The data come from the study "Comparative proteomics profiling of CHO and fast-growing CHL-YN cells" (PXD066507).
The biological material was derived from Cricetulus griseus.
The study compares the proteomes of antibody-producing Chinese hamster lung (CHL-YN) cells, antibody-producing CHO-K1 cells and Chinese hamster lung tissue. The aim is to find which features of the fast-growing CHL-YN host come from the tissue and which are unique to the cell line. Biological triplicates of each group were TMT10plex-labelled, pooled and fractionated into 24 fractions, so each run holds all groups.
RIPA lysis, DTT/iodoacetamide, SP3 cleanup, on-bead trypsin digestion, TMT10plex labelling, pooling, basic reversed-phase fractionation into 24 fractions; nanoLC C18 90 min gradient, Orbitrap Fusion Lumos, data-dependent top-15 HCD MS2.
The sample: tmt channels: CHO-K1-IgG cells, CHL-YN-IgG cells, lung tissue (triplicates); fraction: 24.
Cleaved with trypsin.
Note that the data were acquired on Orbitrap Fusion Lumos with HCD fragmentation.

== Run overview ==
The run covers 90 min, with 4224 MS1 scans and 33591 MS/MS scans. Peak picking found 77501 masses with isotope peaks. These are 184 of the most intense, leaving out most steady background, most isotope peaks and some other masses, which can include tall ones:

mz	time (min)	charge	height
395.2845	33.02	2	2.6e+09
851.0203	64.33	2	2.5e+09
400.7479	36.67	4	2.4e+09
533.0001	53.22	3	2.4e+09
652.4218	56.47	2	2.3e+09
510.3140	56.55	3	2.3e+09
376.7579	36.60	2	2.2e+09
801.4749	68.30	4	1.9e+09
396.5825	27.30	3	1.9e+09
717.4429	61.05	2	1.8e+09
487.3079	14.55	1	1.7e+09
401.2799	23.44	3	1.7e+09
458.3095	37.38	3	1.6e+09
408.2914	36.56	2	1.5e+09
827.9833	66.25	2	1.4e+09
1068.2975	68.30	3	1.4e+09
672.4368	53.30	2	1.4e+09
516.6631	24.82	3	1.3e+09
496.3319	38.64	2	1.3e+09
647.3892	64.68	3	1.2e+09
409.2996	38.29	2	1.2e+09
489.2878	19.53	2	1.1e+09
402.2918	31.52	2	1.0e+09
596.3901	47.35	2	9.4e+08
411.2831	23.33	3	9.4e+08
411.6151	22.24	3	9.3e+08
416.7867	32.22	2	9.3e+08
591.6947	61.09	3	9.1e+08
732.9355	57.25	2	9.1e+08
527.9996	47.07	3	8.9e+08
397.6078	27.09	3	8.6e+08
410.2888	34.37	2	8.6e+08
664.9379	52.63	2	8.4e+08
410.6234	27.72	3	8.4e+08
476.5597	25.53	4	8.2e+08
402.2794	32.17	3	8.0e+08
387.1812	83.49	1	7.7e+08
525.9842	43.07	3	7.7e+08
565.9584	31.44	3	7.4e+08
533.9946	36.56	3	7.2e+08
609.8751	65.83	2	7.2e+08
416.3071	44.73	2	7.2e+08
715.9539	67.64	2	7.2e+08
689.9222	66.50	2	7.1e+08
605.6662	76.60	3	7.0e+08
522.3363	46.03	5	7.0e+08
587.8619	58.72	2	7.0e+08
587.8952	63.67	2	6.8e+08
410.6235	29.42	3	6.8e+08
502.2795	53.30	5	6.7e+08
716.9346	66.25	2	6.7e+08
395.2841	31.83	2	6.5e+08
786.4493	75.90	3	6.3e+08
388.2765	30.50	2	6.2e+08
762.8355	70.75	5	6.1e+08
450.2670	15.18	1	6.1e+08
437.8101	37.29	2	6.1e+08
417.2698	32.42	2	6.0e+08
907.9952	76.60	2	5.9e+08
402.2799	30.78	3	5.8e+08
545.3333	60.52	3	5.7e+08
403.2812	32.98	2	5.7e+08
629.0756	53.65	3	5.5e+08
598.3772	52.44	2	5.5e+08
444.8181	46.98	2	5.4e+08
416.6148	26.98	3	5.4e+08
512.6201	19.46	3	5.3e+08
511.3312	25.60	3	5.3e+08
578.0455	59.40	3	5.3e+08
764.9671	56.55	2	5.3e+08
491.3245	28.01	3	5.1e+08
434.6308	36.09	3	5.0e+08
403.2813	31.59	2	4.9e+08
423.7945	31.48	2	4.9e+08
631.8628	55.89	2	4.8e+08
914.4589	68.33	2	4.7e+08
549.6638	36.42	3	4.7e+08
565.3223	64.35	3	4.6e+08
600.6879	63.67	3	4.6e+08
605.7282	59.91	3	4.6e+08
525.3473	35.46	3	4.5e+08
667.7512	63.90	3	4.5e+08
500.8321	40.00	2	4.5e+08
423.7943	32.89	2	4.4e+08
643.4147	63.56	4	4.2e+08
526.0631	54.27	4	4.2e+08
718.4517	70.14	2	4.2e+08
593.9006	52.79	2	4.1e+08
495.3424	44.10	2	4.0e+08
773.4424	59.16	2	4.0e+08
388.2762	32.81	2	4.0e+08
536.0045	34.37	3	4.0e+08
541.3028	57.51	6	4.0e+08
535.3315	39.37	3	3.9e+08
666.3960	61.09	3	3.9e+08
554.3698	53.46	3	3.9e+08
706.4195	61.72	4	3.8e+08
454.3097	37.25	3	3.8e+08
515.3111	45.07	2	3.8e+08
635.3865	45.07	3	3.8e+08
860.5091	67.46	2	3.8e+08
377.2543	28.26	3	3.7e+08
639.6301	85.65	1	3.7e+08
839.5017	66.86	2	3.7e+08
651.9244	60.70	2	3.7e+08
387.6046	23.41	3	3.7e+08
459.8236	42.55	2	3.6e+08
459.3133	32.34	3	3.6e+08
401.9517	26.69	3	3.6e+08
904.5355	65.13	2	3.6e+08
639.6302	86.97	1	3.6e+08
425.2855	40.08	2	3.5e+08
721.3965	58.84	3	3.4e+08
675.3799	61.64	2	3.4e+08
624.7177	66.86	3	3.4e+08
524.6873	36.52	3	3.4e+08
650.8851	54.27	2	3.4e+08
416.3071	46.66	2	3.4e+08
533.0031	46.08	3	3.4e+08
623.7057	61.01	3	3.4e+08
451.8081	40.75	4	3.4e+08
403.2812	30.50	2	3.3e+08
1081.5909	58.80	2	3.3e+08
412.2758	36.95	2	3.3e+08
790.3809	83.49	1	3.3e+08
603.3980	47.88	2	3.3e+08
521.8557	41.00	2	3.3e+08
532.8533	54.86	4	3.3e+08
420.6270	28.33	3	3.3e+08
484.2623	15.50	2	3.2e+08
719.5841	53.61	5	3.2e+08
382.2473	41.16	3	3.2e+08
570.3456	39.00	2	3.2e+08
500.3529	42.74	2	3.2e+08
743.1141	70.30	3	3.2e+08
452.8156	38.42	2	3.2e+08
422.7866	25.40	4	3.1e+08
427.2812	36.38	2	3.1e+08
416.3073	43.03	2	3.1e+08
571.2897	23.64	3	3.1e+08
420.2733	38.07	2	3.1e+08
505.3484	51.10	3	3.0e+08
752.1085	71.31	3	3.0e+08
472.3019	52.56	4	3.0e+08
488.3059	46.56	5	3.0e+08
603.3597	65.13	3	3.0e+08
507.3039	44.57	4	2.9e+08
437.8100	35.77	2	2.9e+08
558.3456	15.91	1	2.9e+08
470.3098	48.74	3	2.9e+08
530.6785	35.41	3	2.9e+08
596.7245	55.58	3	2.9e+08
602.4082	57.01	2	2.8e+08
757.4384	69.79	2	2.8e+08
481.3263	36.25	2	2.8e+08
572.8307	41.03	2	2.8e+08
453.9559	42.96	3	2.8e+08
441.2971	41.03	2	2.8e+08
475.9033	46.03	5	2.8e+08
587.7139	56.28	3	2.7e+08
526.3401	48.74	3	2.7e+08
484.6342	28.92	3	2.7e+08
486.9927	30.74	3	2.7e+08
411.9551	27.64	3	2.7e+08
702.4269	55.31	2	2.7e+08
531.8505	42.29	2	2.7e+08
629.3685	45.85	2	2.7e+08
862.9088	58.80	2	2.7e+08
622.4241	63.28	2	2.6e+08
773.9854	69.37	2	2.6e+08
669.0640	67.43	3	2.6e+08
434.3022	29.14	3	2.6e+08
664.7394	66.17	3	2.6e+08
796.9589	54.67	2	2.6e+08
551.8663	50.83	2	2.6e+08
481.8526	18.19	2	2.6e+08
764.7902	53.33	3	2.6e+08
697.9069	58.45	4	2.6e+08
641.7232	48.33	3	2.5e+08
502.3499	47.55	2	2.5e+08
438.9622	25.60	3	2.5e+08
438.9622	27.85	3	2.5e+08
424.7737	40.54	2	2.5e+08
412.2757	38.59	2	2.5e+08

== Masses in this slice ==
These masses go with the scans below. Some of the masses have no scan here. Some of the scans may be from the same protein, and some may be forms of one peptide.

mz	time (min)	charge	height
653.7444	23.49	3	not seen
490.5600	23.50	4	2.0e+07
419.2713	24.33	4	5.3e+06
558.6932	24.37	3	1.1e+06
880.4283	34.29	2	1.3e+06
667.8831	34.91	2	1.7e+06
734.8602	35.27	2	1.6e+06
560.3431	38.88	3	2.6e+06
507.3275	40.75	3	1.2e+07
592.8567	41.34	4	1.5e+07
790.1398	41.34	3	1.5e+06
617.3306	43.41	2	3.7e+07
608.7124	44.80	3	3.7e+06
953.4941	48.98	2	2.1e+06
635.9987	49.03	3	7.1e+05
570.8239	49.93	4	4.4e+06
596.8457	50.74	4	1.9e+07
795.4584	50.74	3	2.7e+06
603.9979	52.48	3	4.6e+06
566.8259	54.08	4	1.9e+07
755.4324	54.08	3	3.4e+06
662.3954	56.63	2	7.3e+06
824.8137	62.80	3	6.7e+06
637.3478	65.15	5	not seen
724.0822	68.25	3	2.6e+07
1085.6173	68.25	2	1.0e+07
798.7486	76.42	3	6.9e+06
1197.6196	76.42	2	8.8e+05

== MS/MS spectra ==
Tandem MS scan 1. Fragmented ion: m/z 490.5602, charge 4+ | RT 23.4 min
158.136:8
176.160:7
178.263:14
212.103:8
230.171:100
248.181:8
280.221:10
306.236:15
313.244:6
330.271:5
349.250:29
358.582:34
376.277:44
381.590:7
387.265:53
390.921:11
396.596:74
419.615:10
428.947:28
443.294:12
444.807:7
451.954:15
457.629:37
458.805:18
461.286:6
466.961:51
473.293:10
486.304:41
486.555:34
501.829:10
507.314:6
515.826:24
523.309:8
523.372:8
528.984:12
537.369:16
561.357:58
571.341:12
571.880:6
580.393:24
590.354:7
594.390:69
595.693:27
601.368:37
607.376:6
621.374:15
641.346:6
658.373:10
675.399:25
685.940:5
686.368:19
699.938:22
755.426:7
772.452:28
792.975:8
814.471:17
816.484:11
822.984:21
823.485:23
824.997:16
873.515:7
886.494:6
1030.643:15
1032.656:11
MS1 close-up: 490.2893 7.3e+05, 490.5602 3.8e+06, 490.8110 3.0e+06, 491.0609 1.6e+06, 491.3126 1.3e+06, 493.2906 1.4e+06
Labelled peaks: y1 376.277; y3 561.357; y4 675.399; y5 772.452; y6 886.494; b3 2+ 537.369; b3 3+ 358.582; b4 2+ 594.390; b4 3+ 396.596; b5 3+ 428.947; b6 2+ 699.938; b6 3+ 466.961; y2-NH3 473.293; y4-NH3 658.373; y5-NH3 755.426; prec-NH3 4+ 486.304; NP internal 212.103; intact tag 230.171; prec-NH3 4+ 13C 486.555
Call: (tmt)-K(tmt)K(tmt)ENPNANK(tmt) - confident, 99%
Source protein: Myosin-6 (LOC100770130, A0A9J7KBY1)

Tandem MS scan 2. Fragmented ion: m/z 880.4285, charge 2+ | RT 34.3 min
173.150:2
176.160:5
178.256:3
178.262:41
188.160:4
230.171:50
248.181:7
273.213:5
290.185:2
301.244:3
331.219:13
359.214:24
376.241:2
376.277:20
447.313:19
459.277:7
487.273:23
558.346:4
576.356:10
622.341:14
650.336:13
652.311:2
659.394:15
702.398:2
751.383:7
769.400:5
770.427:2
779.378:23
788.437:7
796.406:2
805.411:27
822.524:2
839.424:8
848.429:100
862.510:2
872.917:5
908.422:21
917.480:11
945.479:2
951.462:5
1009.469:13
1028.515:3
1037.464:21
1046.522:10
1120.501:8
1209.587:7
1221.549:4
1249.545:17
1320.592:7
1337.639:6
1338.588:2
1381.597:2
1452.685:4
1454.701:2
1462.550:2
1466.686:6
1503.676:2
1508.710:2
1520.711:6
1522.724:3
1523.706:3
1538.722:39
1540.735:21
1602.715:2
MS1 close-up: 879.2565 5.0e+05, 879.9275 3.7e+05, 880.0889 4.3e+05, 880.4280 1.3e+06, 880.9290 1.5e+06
Labelled peaks: y1 376.277; y2 447.313; y3 576.356; b1 359.214; b2 487.273; b3 650.336; b4 779.378; b5 908.422; b6 1037.464; y3-H2O 558.346; y4-CH4SO 659.394; y5-CH4SO 788.437; y6-CH4SO 917.480; y7-CH4SO 1046.522; y8-CH4SO 1209.587; y9-CH4SO 1337.639; b7-CH4SO 1120.501; b8-CH4SO 1249.545; a1 331.219; a2 459.277; a3 622.341; a4 751.383; a6 1009.469; prec-CH4SO 2+ 848.429; intact tag 230.171
Call: (tmt)-EQYEEEM(ox)EAK(tmt) - confident, 99%
Source protein: Myosin-6 (LOC100770130, A0A9J7KBY1)

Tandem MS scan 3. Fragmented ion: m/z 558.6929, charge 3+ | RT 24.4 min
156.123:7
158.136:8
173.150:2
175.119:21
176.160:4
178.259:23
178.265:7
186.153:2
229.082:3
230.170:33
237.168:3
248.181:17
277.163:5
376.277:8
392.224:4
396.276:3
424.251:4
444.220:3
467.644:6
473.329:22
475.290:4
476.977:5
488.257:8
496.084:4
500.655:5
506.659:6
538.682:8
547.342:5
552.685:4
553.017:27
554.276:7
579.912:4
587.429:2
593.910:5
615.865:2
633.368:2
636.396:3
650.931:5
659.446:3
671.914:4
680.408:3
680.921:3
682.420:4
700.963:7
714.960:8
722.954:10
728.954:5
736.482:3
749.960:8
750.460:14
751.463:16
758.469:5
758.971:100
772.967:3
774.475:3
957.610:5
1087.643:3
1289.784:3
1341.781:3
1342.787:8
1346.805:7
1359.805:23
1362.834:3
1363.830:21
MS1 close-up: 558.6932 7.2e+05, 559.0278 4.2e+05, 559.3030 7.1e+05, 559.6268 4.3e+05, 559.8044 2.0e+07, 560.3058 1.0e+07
Labelled peaks: y1 175.119; y4 488.257; y7 1087.643; b1 587.429; b4 2+ 593.910; b5 2+ 650.931; b6 2+ 714.960; prec-H2O 3+ 552.685; prec-NH3 3+ 553.017; intact tag 230.170
Call: (tmt)-K(tmt)LK(tmt)ENQAR - probable, 90%
Source protein: Myosin-6 (LOC100770130, A0A9J7KBY1)

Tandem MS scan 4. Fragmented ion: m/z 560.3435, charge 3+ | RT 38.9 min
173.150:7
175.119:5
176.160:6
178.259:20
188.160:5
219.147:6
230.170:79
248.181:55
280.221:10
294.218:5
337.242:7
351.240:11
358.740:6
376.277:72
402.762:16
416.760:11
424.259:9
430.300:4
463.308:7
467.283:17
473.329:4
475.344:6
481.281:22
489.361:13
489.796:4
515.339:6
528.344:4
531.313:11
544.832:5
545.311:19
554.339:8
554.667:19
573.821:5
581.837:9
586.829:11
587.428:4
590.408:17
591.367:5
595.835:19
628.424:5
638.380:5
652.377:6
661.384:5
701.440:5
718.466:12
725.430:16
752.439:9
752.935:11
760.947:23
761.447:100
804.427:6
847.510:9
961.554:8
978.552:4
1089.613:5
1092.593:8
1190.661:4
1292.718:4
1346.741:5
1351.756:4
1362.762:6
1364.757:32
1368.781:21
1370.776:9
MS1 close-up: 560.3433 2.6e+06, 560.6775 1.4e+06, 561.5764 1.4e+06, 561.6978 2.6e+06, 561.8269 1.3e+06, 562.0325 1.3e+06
Labelled peaks: y1 376.277; y2 489.361; y3 590.408; y4 718.466; y5 847.510; y5 2+ 424.259; y6 978.552; y7 1092.593; b1 587.428; b1 2+ 294.218; b2 2+ 351.240; b3 2+ 416.760; b4 961.554; b4 2+ 481.281; b5 1089.613; b5 2+ 545.311; b6 1190.661; b6 2+ 595.835; b7 2+ 652.377; y4-NH3 701.440; b6-H2O 2+ 586.829; prec-H2O 3+ 554.339; prec-NH3 3+ 554.667; intact tag 230.170
Call: (tmt)-K(tmt)NMEQTIK(tmt) - confident, 99%
Source protein: Myosin-6 (LOC100770130, A0A9J7KBY1)

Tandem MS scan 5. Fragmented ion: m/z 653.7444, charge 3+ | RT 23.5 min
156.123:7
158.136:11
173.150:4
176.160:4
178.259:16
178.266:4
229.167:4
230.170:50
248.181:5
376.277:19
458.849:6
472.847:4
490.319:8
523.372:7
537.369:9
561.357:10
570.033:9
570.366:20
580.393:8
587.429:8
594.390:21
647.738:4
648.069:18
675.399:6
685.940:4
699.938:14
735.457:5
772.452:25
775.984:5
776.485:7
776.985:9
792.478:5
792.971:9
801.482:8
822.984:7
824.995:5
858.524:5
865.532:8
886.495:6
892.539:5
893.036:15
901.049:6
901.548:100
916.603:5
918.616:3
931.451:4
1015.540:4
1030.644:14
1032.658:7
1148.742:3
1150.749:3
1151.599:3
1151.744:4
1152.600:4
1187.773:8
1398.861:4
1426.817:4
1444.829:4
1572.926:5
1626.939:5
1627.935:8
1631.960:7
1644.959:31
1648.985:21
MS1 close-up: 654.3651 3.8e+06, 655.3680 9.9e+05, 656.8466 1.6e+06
Same neutral mass as scan 1, in a different charge state and at about the same time. Shared peaks include scan 1's b3 2+, b4 2+, b6 2+, y1, y3, y4, y5 and y6.
Labelled peaks: y1 376.277; y2 490.319; y3 561.357; y4 675.399; y5 772.452; y6 886.495; y7 1015.540; b1 587.429; b2 2+ 472.847; b3 2+ 537.369; b4 1187.773; b4 2+ 594.390; b6 1398.861; b6 2+ 699.938; b7 2+ 735.457; b8 2+ 792.478; prec-H2O 3+ 647.738; prec-NH3 3+ 648.069; intact tag 230.170
Call: (tmt)-K(tmt)K(tmt)ENPNANK(tmt) - confident, 99%
Source protein: Myosin-6 (LOC100770130, A0A9J7KBY1)

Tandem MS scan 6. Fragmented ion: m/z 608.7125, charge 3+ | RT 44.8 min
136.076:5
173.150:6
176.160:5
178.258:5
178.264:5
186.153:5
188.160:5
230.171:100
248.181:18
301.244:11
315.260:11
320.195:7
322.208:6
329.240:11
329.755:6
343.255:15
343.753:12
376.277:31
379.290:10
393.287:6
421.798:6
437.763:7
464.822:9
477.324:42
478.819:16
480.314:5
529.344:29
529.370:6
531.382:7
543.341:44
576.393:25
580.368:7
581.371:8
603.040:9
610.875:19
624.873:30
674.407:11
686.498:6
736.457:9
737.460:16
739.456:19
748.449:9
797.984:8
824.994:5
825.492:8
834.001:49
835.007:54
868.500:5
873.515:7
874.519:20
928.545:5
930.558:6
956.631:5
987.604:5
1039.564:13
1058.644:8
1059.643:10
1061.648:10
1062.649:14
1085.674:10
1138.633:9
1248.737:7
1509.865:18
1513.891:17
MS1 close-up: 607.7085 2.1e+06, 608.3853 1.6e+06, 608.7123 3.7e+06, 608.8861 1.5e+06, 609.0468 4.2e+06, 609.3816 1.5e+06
Labelled peaks: y1 376.277; y2 477.324; y3 576.393; y4 739.456; y5 868.500; y7 1039.564; y8 1138.633; y9 2+ 748.449; b1 329.240; b2 686.498; b2 2+ 343.753; b3 2+ 393.287; b4 2+ 421.798; b5 956.631; b5 2+ 478.819; b6 1085.674; b6 2+ 543.341; b7 1248.737; b7 2+ 624.873; b8 2+ 674.407; a1 301.244; prec-NH3 3+ 603.040; immonium Y 136.076; intact tag 230.171
Call: (tmt)-VK(tmt)VGNEYVTK(tmt) - confident, 99%
Source protein: Myosin-6 (LOC100770130, A0A9J7KBY1)

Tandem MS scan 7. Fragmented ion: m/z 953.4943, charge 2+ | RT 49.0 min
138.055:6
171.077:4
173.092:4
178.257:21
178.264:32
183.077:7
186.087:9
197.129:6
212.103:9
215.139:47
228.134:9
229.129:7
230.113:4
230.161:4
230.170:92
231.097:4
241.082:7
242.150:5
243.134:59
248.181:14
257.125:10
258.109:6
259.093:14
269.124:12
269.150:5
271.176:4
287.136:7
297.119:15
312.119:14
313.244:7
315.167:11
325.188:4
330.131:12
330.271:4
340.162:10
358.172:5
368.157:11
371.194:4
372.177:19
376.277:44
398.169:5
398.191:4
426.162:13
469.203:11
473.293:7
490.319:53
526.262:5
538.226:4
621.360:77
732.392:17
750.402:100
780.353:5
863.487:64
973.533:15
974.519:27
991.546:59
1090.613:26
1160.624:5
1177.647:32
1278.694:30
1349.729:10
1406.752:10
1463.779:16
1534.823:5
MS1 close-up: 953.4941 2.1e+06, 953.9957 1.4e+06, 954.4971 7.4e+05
Labelled peaks: y1 376.277; y2 490.319; y3 621.360; y4 750.402; y5 863.487; y6 991.546; y7 1090.613; y8 1177.647; y9 1278.694; y10 1349.729; y11 1406.752; y12 1463.779; y12 2+ 732.392; y13 1534.823; b2 243.134; b3 372.177; y2-NH3 473.293; y6-H2O 973.533; y6-NH3 974.519; y8-NH3 1160.624; a2 215.139; AT internal 173.092; AGG internal 186.087; GAT-H2O internal 212.103; VQ internal 228.134; GAT internal 230.113; EE-CO internal 231.097; EE-H2O internal 241.082; QI internal 242.150; AGGA internal 257.125; EAG internal 258.109; EE internal 259.093; GGAT internal 287.136; EEA-H2O internal 312.119; SVQ internal 315.167; EEA internal 330.131; QIE internal 371.194; intact tag 230.170
Call: LEEAGGATSVQIEMNK(tmt) - confident, 99%
Source protein: Myosin-6 (LOC100770130, A0A9J7KBY1)

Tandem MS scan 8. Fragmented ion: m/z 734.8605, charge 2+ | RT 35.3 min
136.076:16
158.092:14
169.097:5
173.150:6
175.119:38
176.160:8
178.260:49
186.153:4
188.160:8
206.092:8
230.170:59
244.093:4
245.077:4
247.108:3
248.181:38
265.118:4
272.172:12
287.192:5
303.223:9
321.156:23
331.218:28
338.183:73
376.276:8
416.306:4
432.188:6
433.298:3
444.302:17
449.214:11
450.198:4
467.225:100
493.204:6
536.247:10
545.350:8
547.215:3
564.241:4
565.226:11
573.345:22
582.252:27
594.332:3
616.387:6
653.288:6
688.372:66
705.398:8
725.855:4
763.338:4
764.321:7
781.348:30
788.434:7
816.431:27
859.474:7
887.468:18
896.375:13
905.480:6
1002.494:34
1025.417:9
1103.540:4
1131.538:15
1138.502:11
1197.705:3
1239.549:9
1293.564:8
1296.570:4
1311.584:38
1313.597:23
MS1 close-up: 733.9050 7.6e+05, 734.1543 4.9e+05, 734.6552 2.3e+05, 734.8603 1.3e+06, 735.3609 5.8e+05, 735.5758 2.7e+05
Labelled peaks: y1 175.119; y2 338.183; y3 467.225; y4 582.252; y5 653.288; y6 781.348; y7 896.375; y8 1025.417; y9 1138.502; b1 331.218; b2 444.302; b3 573.345; b4 688.372; b5 816.431; b6 887.468; b7 1002.494; b8 1131.538; y1-NH3 158.092; y2-NH3 321.156; y3-H2O 449.214; y3-NH3 450.198; y4-H2O 564.241; y4-NH3 565.226; y6-H2O 763.338; y6-NH3 764.321; a1 303.223; a2 416.306; a3 545.350; a5 788.434; a6 859.474; a8 1103.540; prec-H2O 2+ 725.855; DQ internal 244.093; ED internal 245.077; immonium Y 136.076; intact tag 230.170
Call: (tmt)-TLEDQAN(deam)EYR - confident, 99%
Source protein: Myosin-6 (LOC100770130, A0A9J7KBY1)

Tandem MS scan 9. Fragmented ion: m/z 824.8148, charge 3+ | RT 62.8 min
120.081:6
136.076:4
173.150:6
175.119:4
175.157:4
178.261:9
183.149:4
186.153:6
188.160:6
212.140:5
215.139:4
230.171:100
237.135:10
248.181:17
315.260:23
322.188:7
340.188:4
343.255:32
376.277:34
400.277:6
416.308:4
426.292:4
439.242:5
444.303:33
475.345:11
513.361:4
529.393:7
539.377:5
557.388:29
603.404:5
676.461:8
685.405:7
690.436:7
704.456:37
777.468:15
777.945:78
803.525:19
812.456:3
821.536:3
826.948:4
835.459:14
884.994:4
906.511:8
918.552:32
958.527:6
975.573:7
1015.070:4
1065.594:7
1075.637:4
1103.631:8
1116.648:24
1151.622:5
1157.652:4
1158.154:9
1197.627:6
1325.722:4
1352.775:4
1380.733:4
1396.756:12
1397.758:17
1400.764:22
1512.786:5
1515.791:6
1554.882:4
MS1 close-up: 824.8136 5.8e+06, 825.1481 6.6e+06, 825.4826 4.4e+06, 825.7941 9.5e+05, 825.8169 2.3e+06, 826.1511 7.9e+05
Labelled peaks: y1 376.277; y2 475.345; y3 603.404; y4 690.436; y5 777.468; y6 906.511; y8 1116.648; y10 2+ 685.405; y12 1554.882; y12 2+ 777.945; y13 2+ 835.459; y14 2+ 884.994; y15 2+ 958.527; y16 2+ 1015.070; y17 2+ 1065.594; b1 343.255; b2 444.303; b3 557.388; b4 704.456; b5 803.525; b6 918.552; b7 975.573; b8 1103.631; y10-NH3 1352.775; y13-NH3 2+ 826.948; b2-H2O 426.292; b3-H2O 539.377; a1 315.260; a2 416.308; a3 529.393; a4 676.461; a8 1075.637; TL internal 215.139; PLE internal 340.188; GQPR internal 439.242; immonium F 120.081; intact tag 230.171
Call: (tmt)-LTLFVN(deam)GQPRPLESSQVK(tmt) - confident, 99%
Source protein: Protein TFG isoform X5 (Tfg, A0A3L7HQN6)

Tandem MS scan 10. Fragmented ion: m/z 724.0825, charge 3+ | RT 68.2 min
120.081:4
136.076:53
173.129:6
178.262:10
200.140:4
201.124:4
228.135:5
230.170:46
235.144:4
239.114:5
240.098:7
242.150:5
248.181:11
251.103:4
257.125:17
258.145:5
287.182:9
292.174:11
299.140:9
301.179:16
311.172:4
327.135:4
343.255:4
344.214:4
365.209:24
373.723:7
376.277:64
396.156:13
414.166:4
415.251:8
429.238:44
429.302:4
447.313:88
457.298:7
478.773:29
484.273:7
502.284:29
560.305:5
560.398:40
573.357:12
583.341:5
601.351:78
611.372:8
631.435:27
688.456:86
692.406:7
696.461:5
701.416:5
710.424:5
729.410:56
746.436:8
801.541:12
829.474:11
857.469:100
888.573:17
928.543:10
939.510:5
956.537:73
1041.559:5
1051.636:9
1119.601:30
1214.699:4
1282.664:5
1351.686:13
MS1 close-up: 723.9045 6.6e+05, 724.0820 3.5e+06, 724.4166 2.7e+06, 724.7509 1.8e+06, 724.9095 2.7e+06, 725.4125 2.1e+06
Labelled peaks: y1 376.277; y2 447.313; y3 560.398; y4 631.435; y5 688.456; y6 801.541; y7 888.573; y8 1051.636; y9 1214.699; b2 415.251; b3 502.284; b4 601.351; b5 729.410; b6 857.469; b7 956.537; b8 1119.601; b9 1282.664; y2-H2O 429.302; b3-H2O 484.273; b4-H2O 583.341; b7-NH3 939.510; b10-H2O 1351.686; a4 573.357; a5 701.416; a6 829.474; a7 928.543; SI-CO internal 173.129; VQ-CO internal 200.140; SI internal 201.124; VQ internal 228.135; IGA internal 242.150; YS internal 251.103; QQ internal 257.125; SIG internal 258.145; YY-CO internal 299.140; YY internal 327.135; YYS-H2O internal 396.156; YYS internal 414.166; immonium Y 136.076; intact tag 230.170
Call: (tmt)-GQSVQQVYYSIGALAK(tmt) - confident, 99%
Source protein: Myosin-6 (LOC100770130, A0A9J7KBY1)

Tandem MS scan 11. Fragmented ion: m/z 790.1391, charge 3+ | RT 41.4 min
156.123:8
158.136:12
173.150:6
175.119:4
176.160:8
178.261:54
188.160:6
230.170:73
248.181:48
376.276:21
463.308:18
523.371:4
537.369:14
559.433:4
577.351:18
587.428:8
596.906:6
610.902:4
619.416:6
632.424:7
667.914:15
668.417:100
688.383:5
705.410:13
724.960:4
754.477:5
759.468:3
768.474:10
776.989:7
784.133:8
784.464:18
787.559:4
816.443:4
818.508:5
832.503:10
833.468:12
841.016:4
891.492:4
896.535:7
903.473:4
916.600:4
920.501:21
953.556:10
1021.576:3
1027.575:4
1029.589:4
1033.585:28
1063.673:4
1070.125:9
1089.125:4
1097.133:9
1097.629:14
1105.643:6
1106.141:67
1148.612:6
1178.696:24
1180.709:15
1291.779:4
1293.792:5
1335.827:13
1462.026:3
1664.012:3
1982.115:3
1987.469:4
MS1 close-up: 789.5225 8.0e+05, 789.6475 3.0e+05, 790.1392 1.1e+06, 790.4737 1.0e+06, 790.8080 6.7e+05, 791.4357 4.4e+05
Labelled peaks: y1 376.276; y2 463.308; y3 577.351; y4 705.410; y5 833.468; y6 920.501; y7 1033.585; y8 1148.612; y11 2+ 891.492; b1 587.428; b3 2+ 537.369; b4 2+ 610.902; b5 1335.827; b5 2+ 668.417; b6 2+ 724.960; b7 2+ 768.474; b8 1664.012; b8 2+ 832.503; b9 2+ 896.535; b10 2+ 953.556; y4-NH3 688.383; y5-NH3 816.443; y6-NH3 903.473; b7-H2O 2+ 759.468; a1 559.433; prec-H2O 3+ 784.133; prec-NH3 3+ 784.464; intact tag 230.170
Call: (tmt)-K(tmt)K(tmt)EFDISQQNSK(tmt) - confident, 99%
Source protein: Myosin-6 (LOC100770130, A0A9J7KBY1)

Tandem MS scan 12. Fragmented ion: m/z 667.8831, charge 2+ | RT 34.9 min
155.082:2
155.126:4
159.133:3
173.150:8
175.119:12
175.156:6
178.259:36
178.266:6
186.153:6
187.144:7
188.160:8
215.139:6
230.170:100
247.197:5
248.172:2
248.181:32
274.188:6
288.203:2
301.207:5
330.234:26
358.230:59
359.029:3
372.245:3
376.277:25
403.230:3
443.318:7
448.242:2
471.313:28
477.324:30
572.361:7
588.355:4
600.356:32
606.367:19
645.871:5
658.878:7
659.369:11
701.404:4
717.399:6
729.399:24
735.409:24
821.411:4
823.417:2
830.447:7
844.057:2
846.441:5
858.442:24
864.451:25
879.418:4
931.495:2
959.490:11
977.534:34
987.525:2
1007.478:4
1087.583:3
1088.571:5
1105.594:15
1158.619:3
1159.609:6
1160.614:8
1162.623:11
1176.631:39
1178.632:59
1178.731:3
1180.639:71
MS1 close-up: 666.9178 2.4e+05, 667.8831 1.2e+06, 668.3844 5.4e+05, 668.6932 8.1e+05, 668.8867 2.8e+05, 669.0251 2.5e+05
Labelled peaks: y1 376.277; y2 477.324; y3 606.367; y4 735.409; y5 864.451; y6 977.534; b1 358.230; b2 471.313; b3 600.356; b4 729.399; b5 858.442; b6 959.490; y3-H2O 588.355; y4-H2O 717.399; y5-H2O 846.441; a1 330.234; a2 443.318; a3 572.361; a4 701.404; a5 830.447; a6 931.495; prec-H2O 2+ 658.878; prec-NH3 2+ 659.369; intact tag 230.170
Call: (tmt)-QLEEETK(tmt) - confident, 99%
Source protein: a variant or close relative of Myosin-6 (LOC100770130, A0A9J7KBY1)

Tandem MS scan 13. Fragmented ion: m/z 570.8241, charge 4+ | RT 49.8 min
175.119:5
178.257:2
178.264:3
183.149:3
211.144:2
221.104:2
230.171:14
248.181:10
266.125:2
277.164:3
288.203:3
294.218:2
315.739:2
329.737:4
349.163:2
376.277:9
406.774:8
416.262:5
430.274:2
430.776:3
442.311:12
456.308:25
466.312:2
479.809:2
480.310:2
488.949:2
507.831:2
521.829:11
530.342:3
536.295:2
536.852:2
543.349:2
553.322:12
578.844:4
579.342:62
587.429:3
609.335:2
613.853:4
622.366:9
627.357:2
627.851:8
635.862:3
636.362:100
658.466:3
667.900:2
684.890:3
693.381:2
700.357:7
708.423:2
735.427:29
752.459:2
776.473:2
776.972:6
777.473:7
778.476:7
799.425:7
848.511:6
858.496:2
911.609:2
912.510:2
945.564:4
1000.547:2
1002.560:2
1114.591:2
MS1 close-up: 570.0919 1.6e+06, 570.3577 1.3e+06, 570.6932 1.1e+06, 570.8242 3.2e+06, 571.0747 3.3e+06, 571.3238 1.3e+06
Labelled peaks: y1 175.119; y2 288.203; y3 416.262; y4 553.322; y4 2+ 277.164; y5 700.357; y6 799.425; y7 912.510; b1 587.429; b1 2+ 294.218; b2 658.466; b2 2+ 329.737; b4 2+ 406.774; b5 911.609; b5 2+ 456.308; b6 2+ 521.829; b7 2+ 579.342; b8 2+ 636.362; b9 2+ 684.890; y4-NH3 536.295; y6-CH4SO 735.427; y7-CH4SO 848.511; y8-CH4SO 945.564; b8-H2O 2+ 627.357; b8-NH3 2+ 627.851; PL-CO internal 183.149; PL internal 211.144; HQ internal 266.125; intact tag 230.171
Call: (tmt)-K(tmt)APGVMDNPLVM(ox)HQLR - confident, 99%
Source protein: Myosin-6 (LOC100770130, A0A9J7KBY1)

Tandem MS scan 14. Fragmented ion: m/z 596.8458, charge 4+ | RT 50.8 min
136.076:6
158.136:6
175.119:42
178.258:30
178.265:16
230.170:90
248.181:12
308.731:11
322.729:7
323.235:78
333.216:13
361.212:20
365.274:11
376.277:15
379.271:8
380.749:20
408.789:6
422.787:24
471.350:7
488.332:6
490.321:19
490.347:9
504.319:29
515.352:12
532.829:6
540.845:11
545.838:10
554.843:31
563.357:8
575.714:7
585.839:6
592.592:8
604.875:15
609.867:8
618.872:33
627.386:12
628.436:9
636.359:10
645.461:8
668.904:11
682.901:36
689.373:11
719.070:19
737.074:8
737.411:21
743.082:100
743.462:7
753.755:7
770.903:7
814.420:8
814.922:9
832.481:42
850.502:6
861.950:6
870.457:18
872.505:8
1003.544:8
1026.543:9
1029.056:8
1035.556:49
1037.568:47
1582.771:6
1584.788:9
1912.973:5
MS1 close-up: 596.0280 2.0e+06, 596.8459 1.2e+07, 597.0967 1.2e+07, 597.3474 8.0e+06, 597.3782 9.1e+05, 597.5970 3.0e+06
Labelled peaks: y1 175.119; y3 645.461; y3 2+ 323.235; y4 2+ 380.749; y9 2+ 689.373; y10 2+ 770.903; y11 2+ 814.420; b2 2+ 322.729; b3 2+ 379.271; b4 2+ 422.787; b5 2+ 504.319; b6 2+ 554.843; b7 2+ 618.872; b8 2+ 682.901; b11 2+ 870.457; y2-NH3 515.352; y3-NH3 628.436; y4-NH3 743.462; y5-NH3 872.505; y6-NH3 1003.544; b6-H2O 2+ 545.838; b7-H2O 2+ 609.867; b11-NH3 2+ 861.950; prec-NH3 4+ 592.592; K(tmt)L internal 471.350; immonium Y 136.076; intact tag 230.170; y11 2+ 13C 814.922
Call: (tmt)-GK(tmt)LSYTQQMEDLK(tmt)R - confident, 99%
Source protein: Myosin-6 (LOC100770130, A0A9J7KBY1)

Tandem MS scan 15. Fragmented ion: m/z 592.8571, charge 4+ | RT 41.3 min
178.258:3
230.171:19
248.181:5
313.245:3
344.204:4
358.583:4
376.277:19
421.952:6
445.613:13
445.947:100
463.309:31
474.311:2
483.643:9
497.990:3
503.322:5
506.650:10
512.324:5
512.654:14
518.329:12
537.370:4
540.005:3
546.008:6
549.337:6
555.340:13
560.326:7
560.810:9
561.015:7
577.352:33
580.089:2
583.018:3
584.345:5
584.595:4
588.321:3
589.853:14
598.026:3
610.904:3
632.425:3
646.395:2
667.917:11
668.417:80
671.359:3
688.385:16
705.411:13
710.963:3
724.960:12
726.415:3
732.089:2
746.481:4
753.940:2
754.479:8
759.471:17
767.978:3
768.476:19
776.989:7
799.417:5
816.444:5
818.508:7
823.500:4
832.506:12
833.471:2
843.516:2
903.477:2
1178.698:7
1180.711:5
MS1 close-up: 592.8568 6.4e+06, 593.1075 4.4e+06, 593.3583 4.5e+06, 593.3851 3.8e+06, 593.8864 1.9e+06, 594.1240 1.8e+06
Same neutral mass as scan 11, in a different charge state and at about the same time. Recurring here: that scan's b6 2+, b7 2+, b8 2+, y1, y2, y3, y4 and y5.
Labelled peaks: y1 376.277; y2 463.309; y3 577.352; y4 705.411; y5 833.471; b3 2+ 537.370; b3 3+ 358.583; b4 2+ 610.904; b5 2+ 668.417; b5 3+ 445.947; b6 2+ 724.960; b6 3+ 483.643; b7 2+ 768.476; b7 3+ 512.654; b8 2+ 832.506; b8 3+ 555.340; b9 3+ 598.026; y3-NH3 560.326; y4-NH3 688.385; y4-H2O 2+ 344.204; y5-NH3 816.444; y6-NH3 903.477; b7-H2O 2+ 759.471; b8-H2O 2+ 823.500; intact tag 230.171
Call: (tmt)-K(tmt)K(tmt)EFDISQQNSK(tmt) - confident, 99%
Source protein: Myosin-6 (LOC100770130, A0A9J7KBY1)

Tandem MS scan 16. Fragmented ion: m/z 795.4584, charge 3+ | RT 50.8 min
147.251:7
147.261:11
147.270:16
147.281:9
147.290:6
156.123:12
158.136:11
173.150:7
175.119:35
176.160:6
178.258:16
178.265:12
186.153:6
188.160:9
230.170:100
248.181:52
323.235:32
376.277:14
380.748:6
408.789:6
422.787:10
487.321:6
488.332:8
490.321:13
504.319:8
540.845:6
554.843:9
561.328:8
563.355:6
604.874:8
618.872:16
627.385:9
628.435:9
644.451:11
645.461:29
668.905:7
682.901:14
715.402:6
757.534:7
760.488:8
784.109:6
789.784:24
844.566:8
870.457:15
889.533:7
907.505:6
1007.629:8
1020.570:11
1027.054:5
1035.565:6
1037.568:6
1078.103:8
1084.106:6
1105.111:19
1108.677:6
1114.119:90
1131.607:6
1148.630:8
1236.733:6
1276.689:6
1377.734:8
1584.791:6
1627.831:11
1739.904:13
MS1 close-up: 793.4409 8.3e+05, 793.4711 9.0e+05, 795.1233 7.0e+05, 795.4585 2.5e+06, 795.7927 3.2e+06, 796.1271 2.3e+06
The same neutral mass as scan 14, at another charge and at about the same time. Recurring here: that scan's b6 2+, b7 2+, b8 2+, b11 2+, y1, y3, y3 2+ and y4 2+.
Labelled peaks: y1 175.119; y3 645.461; y3 2+ 323.235; y4 760.488; y4 2+ 380.748; y5 889.533; y6 1020.570; y7 1148.630; y8 1276.689; y9 1377.734; y11 1627.831; b2 644.451; b3 757.534; b4 844.566; b4 2+ 422.787; b5 1007.629; b5 2+ 504.319; b6 1108.677; b6 2+ 554.843; b7 1236.733; b7 2+ 618.872; b8 2+ 682.901; b11 1739.904; b11 2+ 870.457; y3-NH3 628.435; y7-NH3 1131.607; prec-NH3 3+ 789.784; intact tag 230.170
Call: (tmt)-GK(tmt)LSYTQQMEDLK(tmt)R - confident, 99%
Source protein: Myosin-6 (LOC100770130, A0A9J7KBY1)

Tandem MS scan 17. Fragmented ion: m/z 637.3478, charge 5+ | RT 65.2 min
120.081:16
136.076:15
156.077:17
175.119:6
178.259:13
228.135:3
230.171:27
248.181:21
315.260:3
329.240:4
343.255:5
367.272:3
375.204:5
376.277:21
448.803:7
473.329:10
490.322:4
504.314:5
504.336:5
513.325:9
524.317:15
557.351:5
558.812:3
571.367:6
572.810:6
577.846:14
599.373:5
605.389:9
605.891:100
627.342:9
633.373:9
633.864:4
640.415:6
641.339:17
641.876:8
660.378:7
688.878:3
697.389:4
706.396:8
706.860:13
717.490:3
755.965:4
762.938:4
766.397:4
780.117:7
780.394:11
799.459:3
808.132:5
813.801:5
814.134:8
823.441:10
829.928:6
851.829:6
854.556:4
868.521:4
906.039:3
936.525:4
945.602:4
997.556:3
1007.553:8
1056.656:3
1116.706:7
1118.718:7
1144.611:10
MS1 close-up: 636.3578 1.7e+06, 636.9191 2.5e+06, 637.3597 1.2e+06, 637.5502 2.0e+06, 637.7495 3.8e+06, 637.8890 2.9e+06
Labelled peaks: y1 376.277; y2 2+ 367.272; y3 2+ 448.803; y4 2+ 513.325; y5 2+ 577.846; y6 2+ 641.876; y7 2+ 706.396; y8 2+ 762.938; b1 343.255; b3 599.373; b6 1007.553; b7 1144.611; b7 2+ 572.810; b8 2+ 641.339; b9 2+ 706.860; b10 2+ 780.394; b11 2+ 829.928; y4-H2O 2+ 504.314; y7-H2O 2+ 697.389; a1 315.260; immonium F 120.081; immonium Y 136.076; intact tag 230.171
Call: (tmt)-LQQFFNHHMFVLEQEEYK(tmt)K(tmt) - confident, 99%
Source protein: Myosin-6 (LOC100770130, A0A9J7KBY1)

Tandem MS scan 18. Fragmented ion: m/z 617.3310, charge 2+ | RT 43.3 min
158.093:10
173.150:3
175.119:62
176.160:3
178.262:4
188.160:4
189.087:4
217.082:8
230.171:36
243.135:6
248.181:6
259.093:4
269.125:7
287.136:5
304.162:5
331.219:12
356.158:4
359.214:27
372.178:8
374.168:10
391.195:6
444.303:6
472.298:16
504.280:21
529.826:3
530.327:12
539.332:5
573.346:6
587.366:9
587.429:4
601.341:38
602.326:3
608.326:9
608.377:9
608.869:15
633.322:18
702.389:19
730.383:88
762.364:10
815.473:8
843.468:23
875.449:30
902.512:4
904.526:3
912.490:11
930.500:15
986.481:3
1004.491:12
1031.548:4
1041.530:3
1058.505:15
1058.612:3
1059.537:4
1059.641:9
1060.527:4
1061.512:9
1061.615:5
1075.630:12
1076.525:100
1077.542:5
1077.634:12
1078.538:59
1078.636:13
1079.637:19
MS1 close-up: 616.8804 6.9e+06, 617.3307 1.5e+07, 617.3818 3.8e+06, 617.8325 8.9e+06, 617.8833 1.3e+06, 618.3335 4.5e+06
Labelled peaks: y1 175.119; y2 304.162; y3 391.195; y4 504.280; y5 633.322; y6 762.364; y7 875.449; b1 359.214; b2 472.298; b3 601.341; b4 730.383; b5 843.468; b6 930.500; b7 1059.537; y1-NH3 158.093; y2-NH3 287.136; y3-NH3 374.168; b6-H2O 912.490; b7-H2O 1041.530; a1 331.219; a2 444.303; a3 573.346; a4 702.389; a5 815.473; a7 1031.548; prec-H2O 2+ 608.326; SE-CO internal 189.087; SE internal 217.082; LE internal 243.135; EE internal 259.093; LEE internal 372.178; intact tag 230.171
Call: (tmt)-ELEELSER - possible, 50% / (tmt)-ELEEISER - possible, 50%
The I/L forms fit the peaks equally well.
Source protein: Myosin-6 (LOC100770130, A0A9J7KBY1)

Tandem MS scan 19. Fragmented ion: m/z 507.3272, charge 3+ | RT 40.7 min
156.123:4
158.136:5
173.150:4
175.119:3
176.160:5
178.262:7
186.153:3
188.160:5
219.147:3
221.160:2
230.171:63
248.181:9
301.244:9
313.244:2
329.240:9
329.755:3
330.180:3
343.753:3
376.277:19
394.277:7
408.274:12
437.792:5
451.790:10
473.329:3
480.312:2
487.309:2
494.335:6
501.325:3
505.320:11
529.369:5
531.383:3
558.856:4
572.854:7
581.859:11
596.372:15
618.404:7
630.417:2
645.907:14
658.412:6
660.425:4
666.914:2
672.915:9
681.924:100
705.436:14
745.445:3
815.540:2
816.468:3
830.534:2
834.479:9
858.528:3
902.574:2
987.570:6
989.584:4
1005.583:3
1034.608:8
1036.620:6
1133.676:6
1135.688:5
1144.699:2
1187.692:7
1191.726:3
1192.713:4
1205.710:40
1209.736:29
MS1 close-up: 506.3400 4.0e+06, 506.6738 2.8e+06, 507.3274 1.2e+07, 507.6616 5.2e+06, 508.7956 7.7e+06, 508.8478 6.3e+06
Labelled peaks: y1 376.277; y2 505.320; y3 618.404; y4 705.436; y5 834.479; y6 2+ 596.372; b1 329.240; b2 2+ 343.753; b3 815.540; b3 2+ 408.274; b4 902.574; b4 2+ 451.790; b6 1144.699; b6 2+ 572.854; y2-H2O 487.309; y5-H2O 816.468; a1 301.244; prec-H2O 3+ 501.325; intact tag 230.171
Call: (tmt)-VK(tmt)ESLEK(tmt) - confident, 99%
Source protein: Myosin-6 (LOC100770130, A0A9J7KBY1)

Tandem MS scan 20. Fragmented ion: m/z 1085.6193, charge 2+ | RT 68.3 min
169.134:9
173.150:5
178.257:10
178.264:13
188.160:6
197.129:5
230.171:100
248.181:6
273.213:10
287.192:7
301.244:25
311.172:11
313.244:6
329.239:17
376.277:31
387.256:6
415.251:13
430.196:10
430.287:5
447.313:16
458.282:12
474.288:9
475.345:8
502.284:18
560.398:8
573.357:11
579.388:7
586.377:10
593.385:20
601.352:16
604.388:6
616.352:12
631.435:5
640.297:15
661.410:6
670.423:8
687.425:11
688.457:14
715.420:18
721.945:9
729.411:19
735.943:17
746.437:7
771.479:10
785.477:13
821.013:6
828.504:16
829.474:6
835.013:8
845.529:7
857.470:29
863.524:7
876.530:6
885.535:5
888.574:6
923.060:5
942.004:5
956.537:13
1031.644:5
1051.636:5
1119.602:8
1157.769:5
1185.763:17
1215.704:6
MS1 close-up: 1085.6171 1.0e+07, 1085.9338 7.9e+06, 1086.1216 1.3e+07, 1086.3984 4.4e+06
The same neutral mass as scan 10, in a different charge state and at about the same time. Shared peaks include scan 10's b8, y1, y2, y3, y4, y5, y7 and y8.
Labelled peaks: y1 376.277; y2 447.313; y3 560.398; y4 631.435; y5 688.457; y7 888.574; y8 1051.636; b1 287.192; b2 415.251; b3 502.284; b4 601.352; b5 729.411; b6 857.470; b7 956.537; b8 1119.602; y2-NH3 430.287; a2 387.256; a3 474.288; a4 573.357; a6 829.474; intact tag 230.171
Call: (tmt)-GQSVQQVYYSIGALAK(tmt) - confident, 99%
Source protein: Myosin-6 (LOC100770130, A0A9J7KBY1)

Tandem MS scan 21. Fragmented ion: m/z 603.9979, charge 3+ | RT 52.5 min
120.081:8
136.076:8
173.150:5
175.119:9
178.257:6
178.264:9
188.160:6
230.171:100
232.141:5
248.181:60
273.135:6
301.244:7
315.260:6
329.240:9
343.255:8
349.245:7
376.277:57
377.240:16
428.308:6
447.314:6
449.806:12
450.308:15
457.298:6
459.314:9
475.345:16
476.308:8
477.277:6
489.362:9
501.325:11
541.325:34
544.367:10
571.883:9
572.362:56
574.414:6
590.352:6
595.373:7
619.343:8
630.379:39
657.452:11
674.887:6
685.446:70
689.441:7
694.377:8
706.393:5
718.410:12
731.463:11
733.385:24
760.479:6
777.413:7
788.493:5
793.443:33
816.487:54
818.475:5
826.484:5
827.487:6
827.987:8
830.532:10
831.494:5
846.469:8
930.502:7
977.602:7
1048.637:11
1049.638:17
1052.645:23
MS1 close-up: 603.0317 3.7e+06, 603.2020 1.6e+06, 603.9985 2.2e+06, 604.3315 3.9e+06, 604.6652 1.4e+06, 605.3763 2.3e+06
Labelled peaks: y1 376.277; y4 694.377; b1 343.255; b3 501.325; b4 572.362; b5 685.446; b6 816.487; b7 2+ 477.277; y2-CH4SO 459.314; y3-H2O 619.343; y4-CH4SO 630.379; y5-CH4SO 793.443; y6-CH4SO 930.502; a1 315.260; a4 544.367; a5 657.452; a6 788.493; immonium Y 136.076; intact tag 230.171
Call: (tmt)-LTGAIMHYGNM(ox)K(tmt) - confident, 99%
Source protein: Myosin-6 (LOC100770130, A0A9J7KBY1)

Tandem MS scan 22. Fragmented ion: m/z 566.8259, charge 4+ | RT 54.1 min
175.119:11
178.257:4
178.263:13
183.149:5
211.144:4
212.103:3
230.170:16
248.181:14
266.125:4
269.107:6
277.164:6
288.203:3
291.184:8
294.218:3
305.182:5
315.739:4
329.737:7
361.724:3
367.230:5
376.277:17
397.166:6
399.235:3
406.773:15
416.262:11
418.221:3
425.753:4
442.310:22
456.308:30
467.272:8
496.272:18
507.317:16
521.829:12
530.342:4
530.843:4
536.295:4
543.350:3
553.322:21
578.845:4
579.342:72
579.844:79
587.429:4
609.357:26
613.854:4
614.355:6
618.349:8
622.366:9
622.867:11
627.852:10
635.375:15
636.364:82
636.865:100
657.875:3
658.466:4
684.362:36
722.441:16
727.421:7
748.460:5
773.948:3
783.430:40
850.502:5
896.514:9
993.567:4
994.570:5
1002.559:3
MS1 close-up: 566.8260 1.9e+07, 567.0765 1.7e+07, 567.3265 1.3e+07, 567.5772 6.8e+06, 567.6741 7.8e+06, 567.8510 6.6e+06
Relative to scan 13, the neutral mass is about 15.99 Da lighter. Recurring here: that scan's b6 2+, b7 2+, b8 2+, y1, y2, y3, y4 and y4 2+. Moved by the same mass: that scan's y5 to 684.362, y6 to 783.430, y7 to 896.514.
Labelled peaks: y1 175.119; y2 288.203; y3 416.262; y4 553.322; y4 2+ 277.164; y5 684.362; y6 783.430; y7 896.514; y8 993.567; b1 587.429; b1 2+ 294.218; b2 658.466; b2 2+ 329.737; b4 2+ 406.773; b5 2+ 456.308; b6 2+ 521.829; b7 2+ 579.342; b8 2+ 636.364; y3-NH3 399.235; y4-NH3 536.295; b8-NH3 2+ 627.852; PL-CO internal 183.149; PL internal 211.144; NP internal 212.103; HQ internal 266.125; MH internal 269.107; MHQ internal 397.166; intact tag 230.170; b7 2+ 13C 579.844; b8 2+ 13C 636.865
Call: (tmt)-K(tmt)APGVMDNPLVMHQLR - confident, 99%
Source protein: Myosin-6 (LOC100770130, A0A9J7KBY1)

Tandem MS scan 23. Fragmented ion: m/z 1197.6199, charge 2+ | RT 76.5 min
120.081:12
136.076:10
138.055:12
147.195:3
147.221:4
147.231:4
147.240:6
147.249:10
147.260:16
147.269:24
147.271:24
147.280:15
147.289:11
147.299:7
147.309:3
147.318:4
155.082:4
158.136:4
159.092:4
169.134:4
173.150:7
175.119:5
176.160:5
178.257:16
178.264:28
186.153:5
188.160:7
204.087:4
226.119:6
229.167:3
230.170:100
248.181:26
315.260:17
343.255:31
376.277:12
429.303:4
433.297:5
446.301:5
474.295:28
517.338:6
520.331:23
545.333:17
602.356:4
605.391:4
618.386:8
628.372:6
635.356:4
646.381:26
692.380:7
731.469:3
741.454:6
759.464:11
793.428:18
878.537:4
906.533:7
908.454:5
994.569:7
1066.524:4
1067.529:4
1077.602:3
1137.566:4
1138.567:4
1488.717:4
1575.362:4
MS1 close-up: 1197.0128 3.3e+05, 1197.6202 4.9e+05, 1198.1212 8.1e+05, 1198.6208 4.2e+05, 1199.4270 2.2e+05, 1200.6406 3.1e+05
Labelled peaks: y1 376.277; y2 433.297; y3 520.331; y4 635.356; y5 692.380; y6 793.428; y7 908.454; y9 1066.524; y10 1137.566; y13 1488.717; b1 343.255; b2 474.295; b3 545.333; b4 646.381; b5 759.464; b6 906.533; b4-H2O 628.372; b5-H2O 741.454; a1 315.260; a2 446.301; a3 517.338; a4 618.386; a5 731.469; a6 878.537; immonium F 120.081; immonium Y 136.076; intact tag 230.170; y9 13C 1067.529; y10 13C 1138.567
Call: (tmt)-LMATLFSTYASADTGDSGK(tmt) - confident, 99%
Source protein: Myosin-6 (LOC100770130, A0A9J7KBY1)

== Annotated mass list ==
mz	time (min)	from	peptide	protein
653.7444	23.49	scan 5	(tmt)-K(tmt)K(tmt)ENPNANK(tmt)	Myosin-6 (A0A9J7KBY1)
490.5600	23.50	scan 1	(tmt)-K(tmt)K(tmt)ENPNANK(tmt)	Myosin-6 (A0A9J7KBY1)
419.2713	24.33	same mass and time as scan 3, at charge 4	(tmt)-K(tmt)LK(tmt)ENQAR	Myosin-6 (A0A9J7KBY1)
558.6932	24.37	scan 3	(tmt)-K(tmt)LK(tmt)ENQAR	Myosin-6 (A0A9J7KBY1)
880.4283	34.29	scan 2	(tmt)-EQYEEEM(ox)EAK(tmt)	Myosin-6 (A0A9J7KBY1)
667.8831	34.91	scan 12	(tmt)-QLEEETK(tmt)	a variant or close relative of Myosin-6 (A0A9J7KBY1)
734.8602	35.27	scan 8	(tmt)-TLEDQAN(deam)EYR	Myosin-6 (A0A9J7KBY1)
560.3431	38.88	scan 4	(tmt)-K(tmt)NMEQTIK(tmt)	Myosin-6 (A0A9J7KBY1)
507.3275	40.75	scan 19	(tmt)-VK(tmt)ESLEK(tmt)	Myosin-6 (A0A9J7KBY1)
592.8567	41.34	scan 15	(tmt)-K(tmt)K(tmt)EFDISQQNSK(tmt)	Myosin-6 (A0A9J7KBY1)
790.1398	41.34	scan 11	(tmt)-K(tmt)K(tmt)EFDISQQNSK(tmt)	Myosin-6 (A0A9J7KBY1)
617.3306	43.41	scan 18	(tmt)-ELEELSER (I or L uncertain)	Myosin-6 (A0A9J7KBY1)
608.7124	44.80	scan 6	(tmt)-VK(tmt)VGNEYVTK(tmt)	Myosin-6 (A0A9J7KBY1)
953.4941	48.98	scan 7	LEEAGGATSVQIEMNK(tmt)	Myosin-6 (A0A9J7KBY1)
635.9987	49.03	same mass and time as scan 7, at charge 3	LEEAGGATSVQIEMNK(tmt)	Myosin-6 (A0A9J7KBY1)
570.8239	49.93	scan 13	(tmt)-K(tmt)APGVMDNPLVM(ox)HQLR	Myosin-6 (A0A9J7KBY1)
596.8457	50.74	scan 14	(tmt)-GK(tmt)LSYTQQMEDLK(tmt)R	Myosin-6 (A0A9J7KBY1)
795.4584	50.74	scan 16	(tmt)-GK(tmt)LSYTQQMEDLK(tmt)R	Myosin-6 (A0A9J7KBY1)
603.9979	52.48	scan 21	(tmt)-LTGAIMHYGNM(ox)K(tmt)	Myosin-6 (A0A9J7KBY1)
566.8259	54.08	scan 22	(tmt)-K(tmt)APGVMDNPLVMHQLR	Myosin-6 (A0A9J7KBY1)
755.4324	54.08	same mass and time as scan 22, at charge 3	(tmt)-K(tmt)APGVMDNPLVMHQLR	Myosin-6 (A0A9J7KBY1)
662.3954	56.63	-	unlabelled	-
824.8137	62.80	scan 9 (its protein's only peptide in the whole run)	(tmt)-LTLFVN(deam)GQPRPLESSQVK(tmt)	Tfg (rests on one peptide)
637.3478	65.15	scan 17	(tmt)-LQQFFNHHMFVLEQEEYK(tmt)K(tmt)	Myosin-6 (A0A9J7KBY1)
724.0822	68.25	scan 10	(tmt)-GQSVQQVYYSIGALAK(tmt)	Myosin-6 (A0A9J7KBY1)
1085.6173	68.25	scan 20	(tmt)-GQSVQQVYYSIGALAK(tmt)	Myosin-6 (A0A9J7KBY1)
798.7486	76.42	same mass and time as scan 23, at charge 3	(tmt)-LMATLFSTYASADTGDSGK(tmt)	Myosin-6 (A0A9J7KBY1)
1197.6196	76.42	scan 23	(tmt)-LMATLFSTYASADTGDSGK(tmt)	Myosin-6 (A0A9J7KBY1)

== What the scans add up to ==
- Scans 1, 2, 3, 4, 5, 6, 7, 8, 10, 11, 12, 13, 14, 15, 16, 17, 18, 19, 20, 21, 22 and 23: 17 peptides of Myosin-6 (LOC100770130, A0A9J7KBY1) or of its close relatives.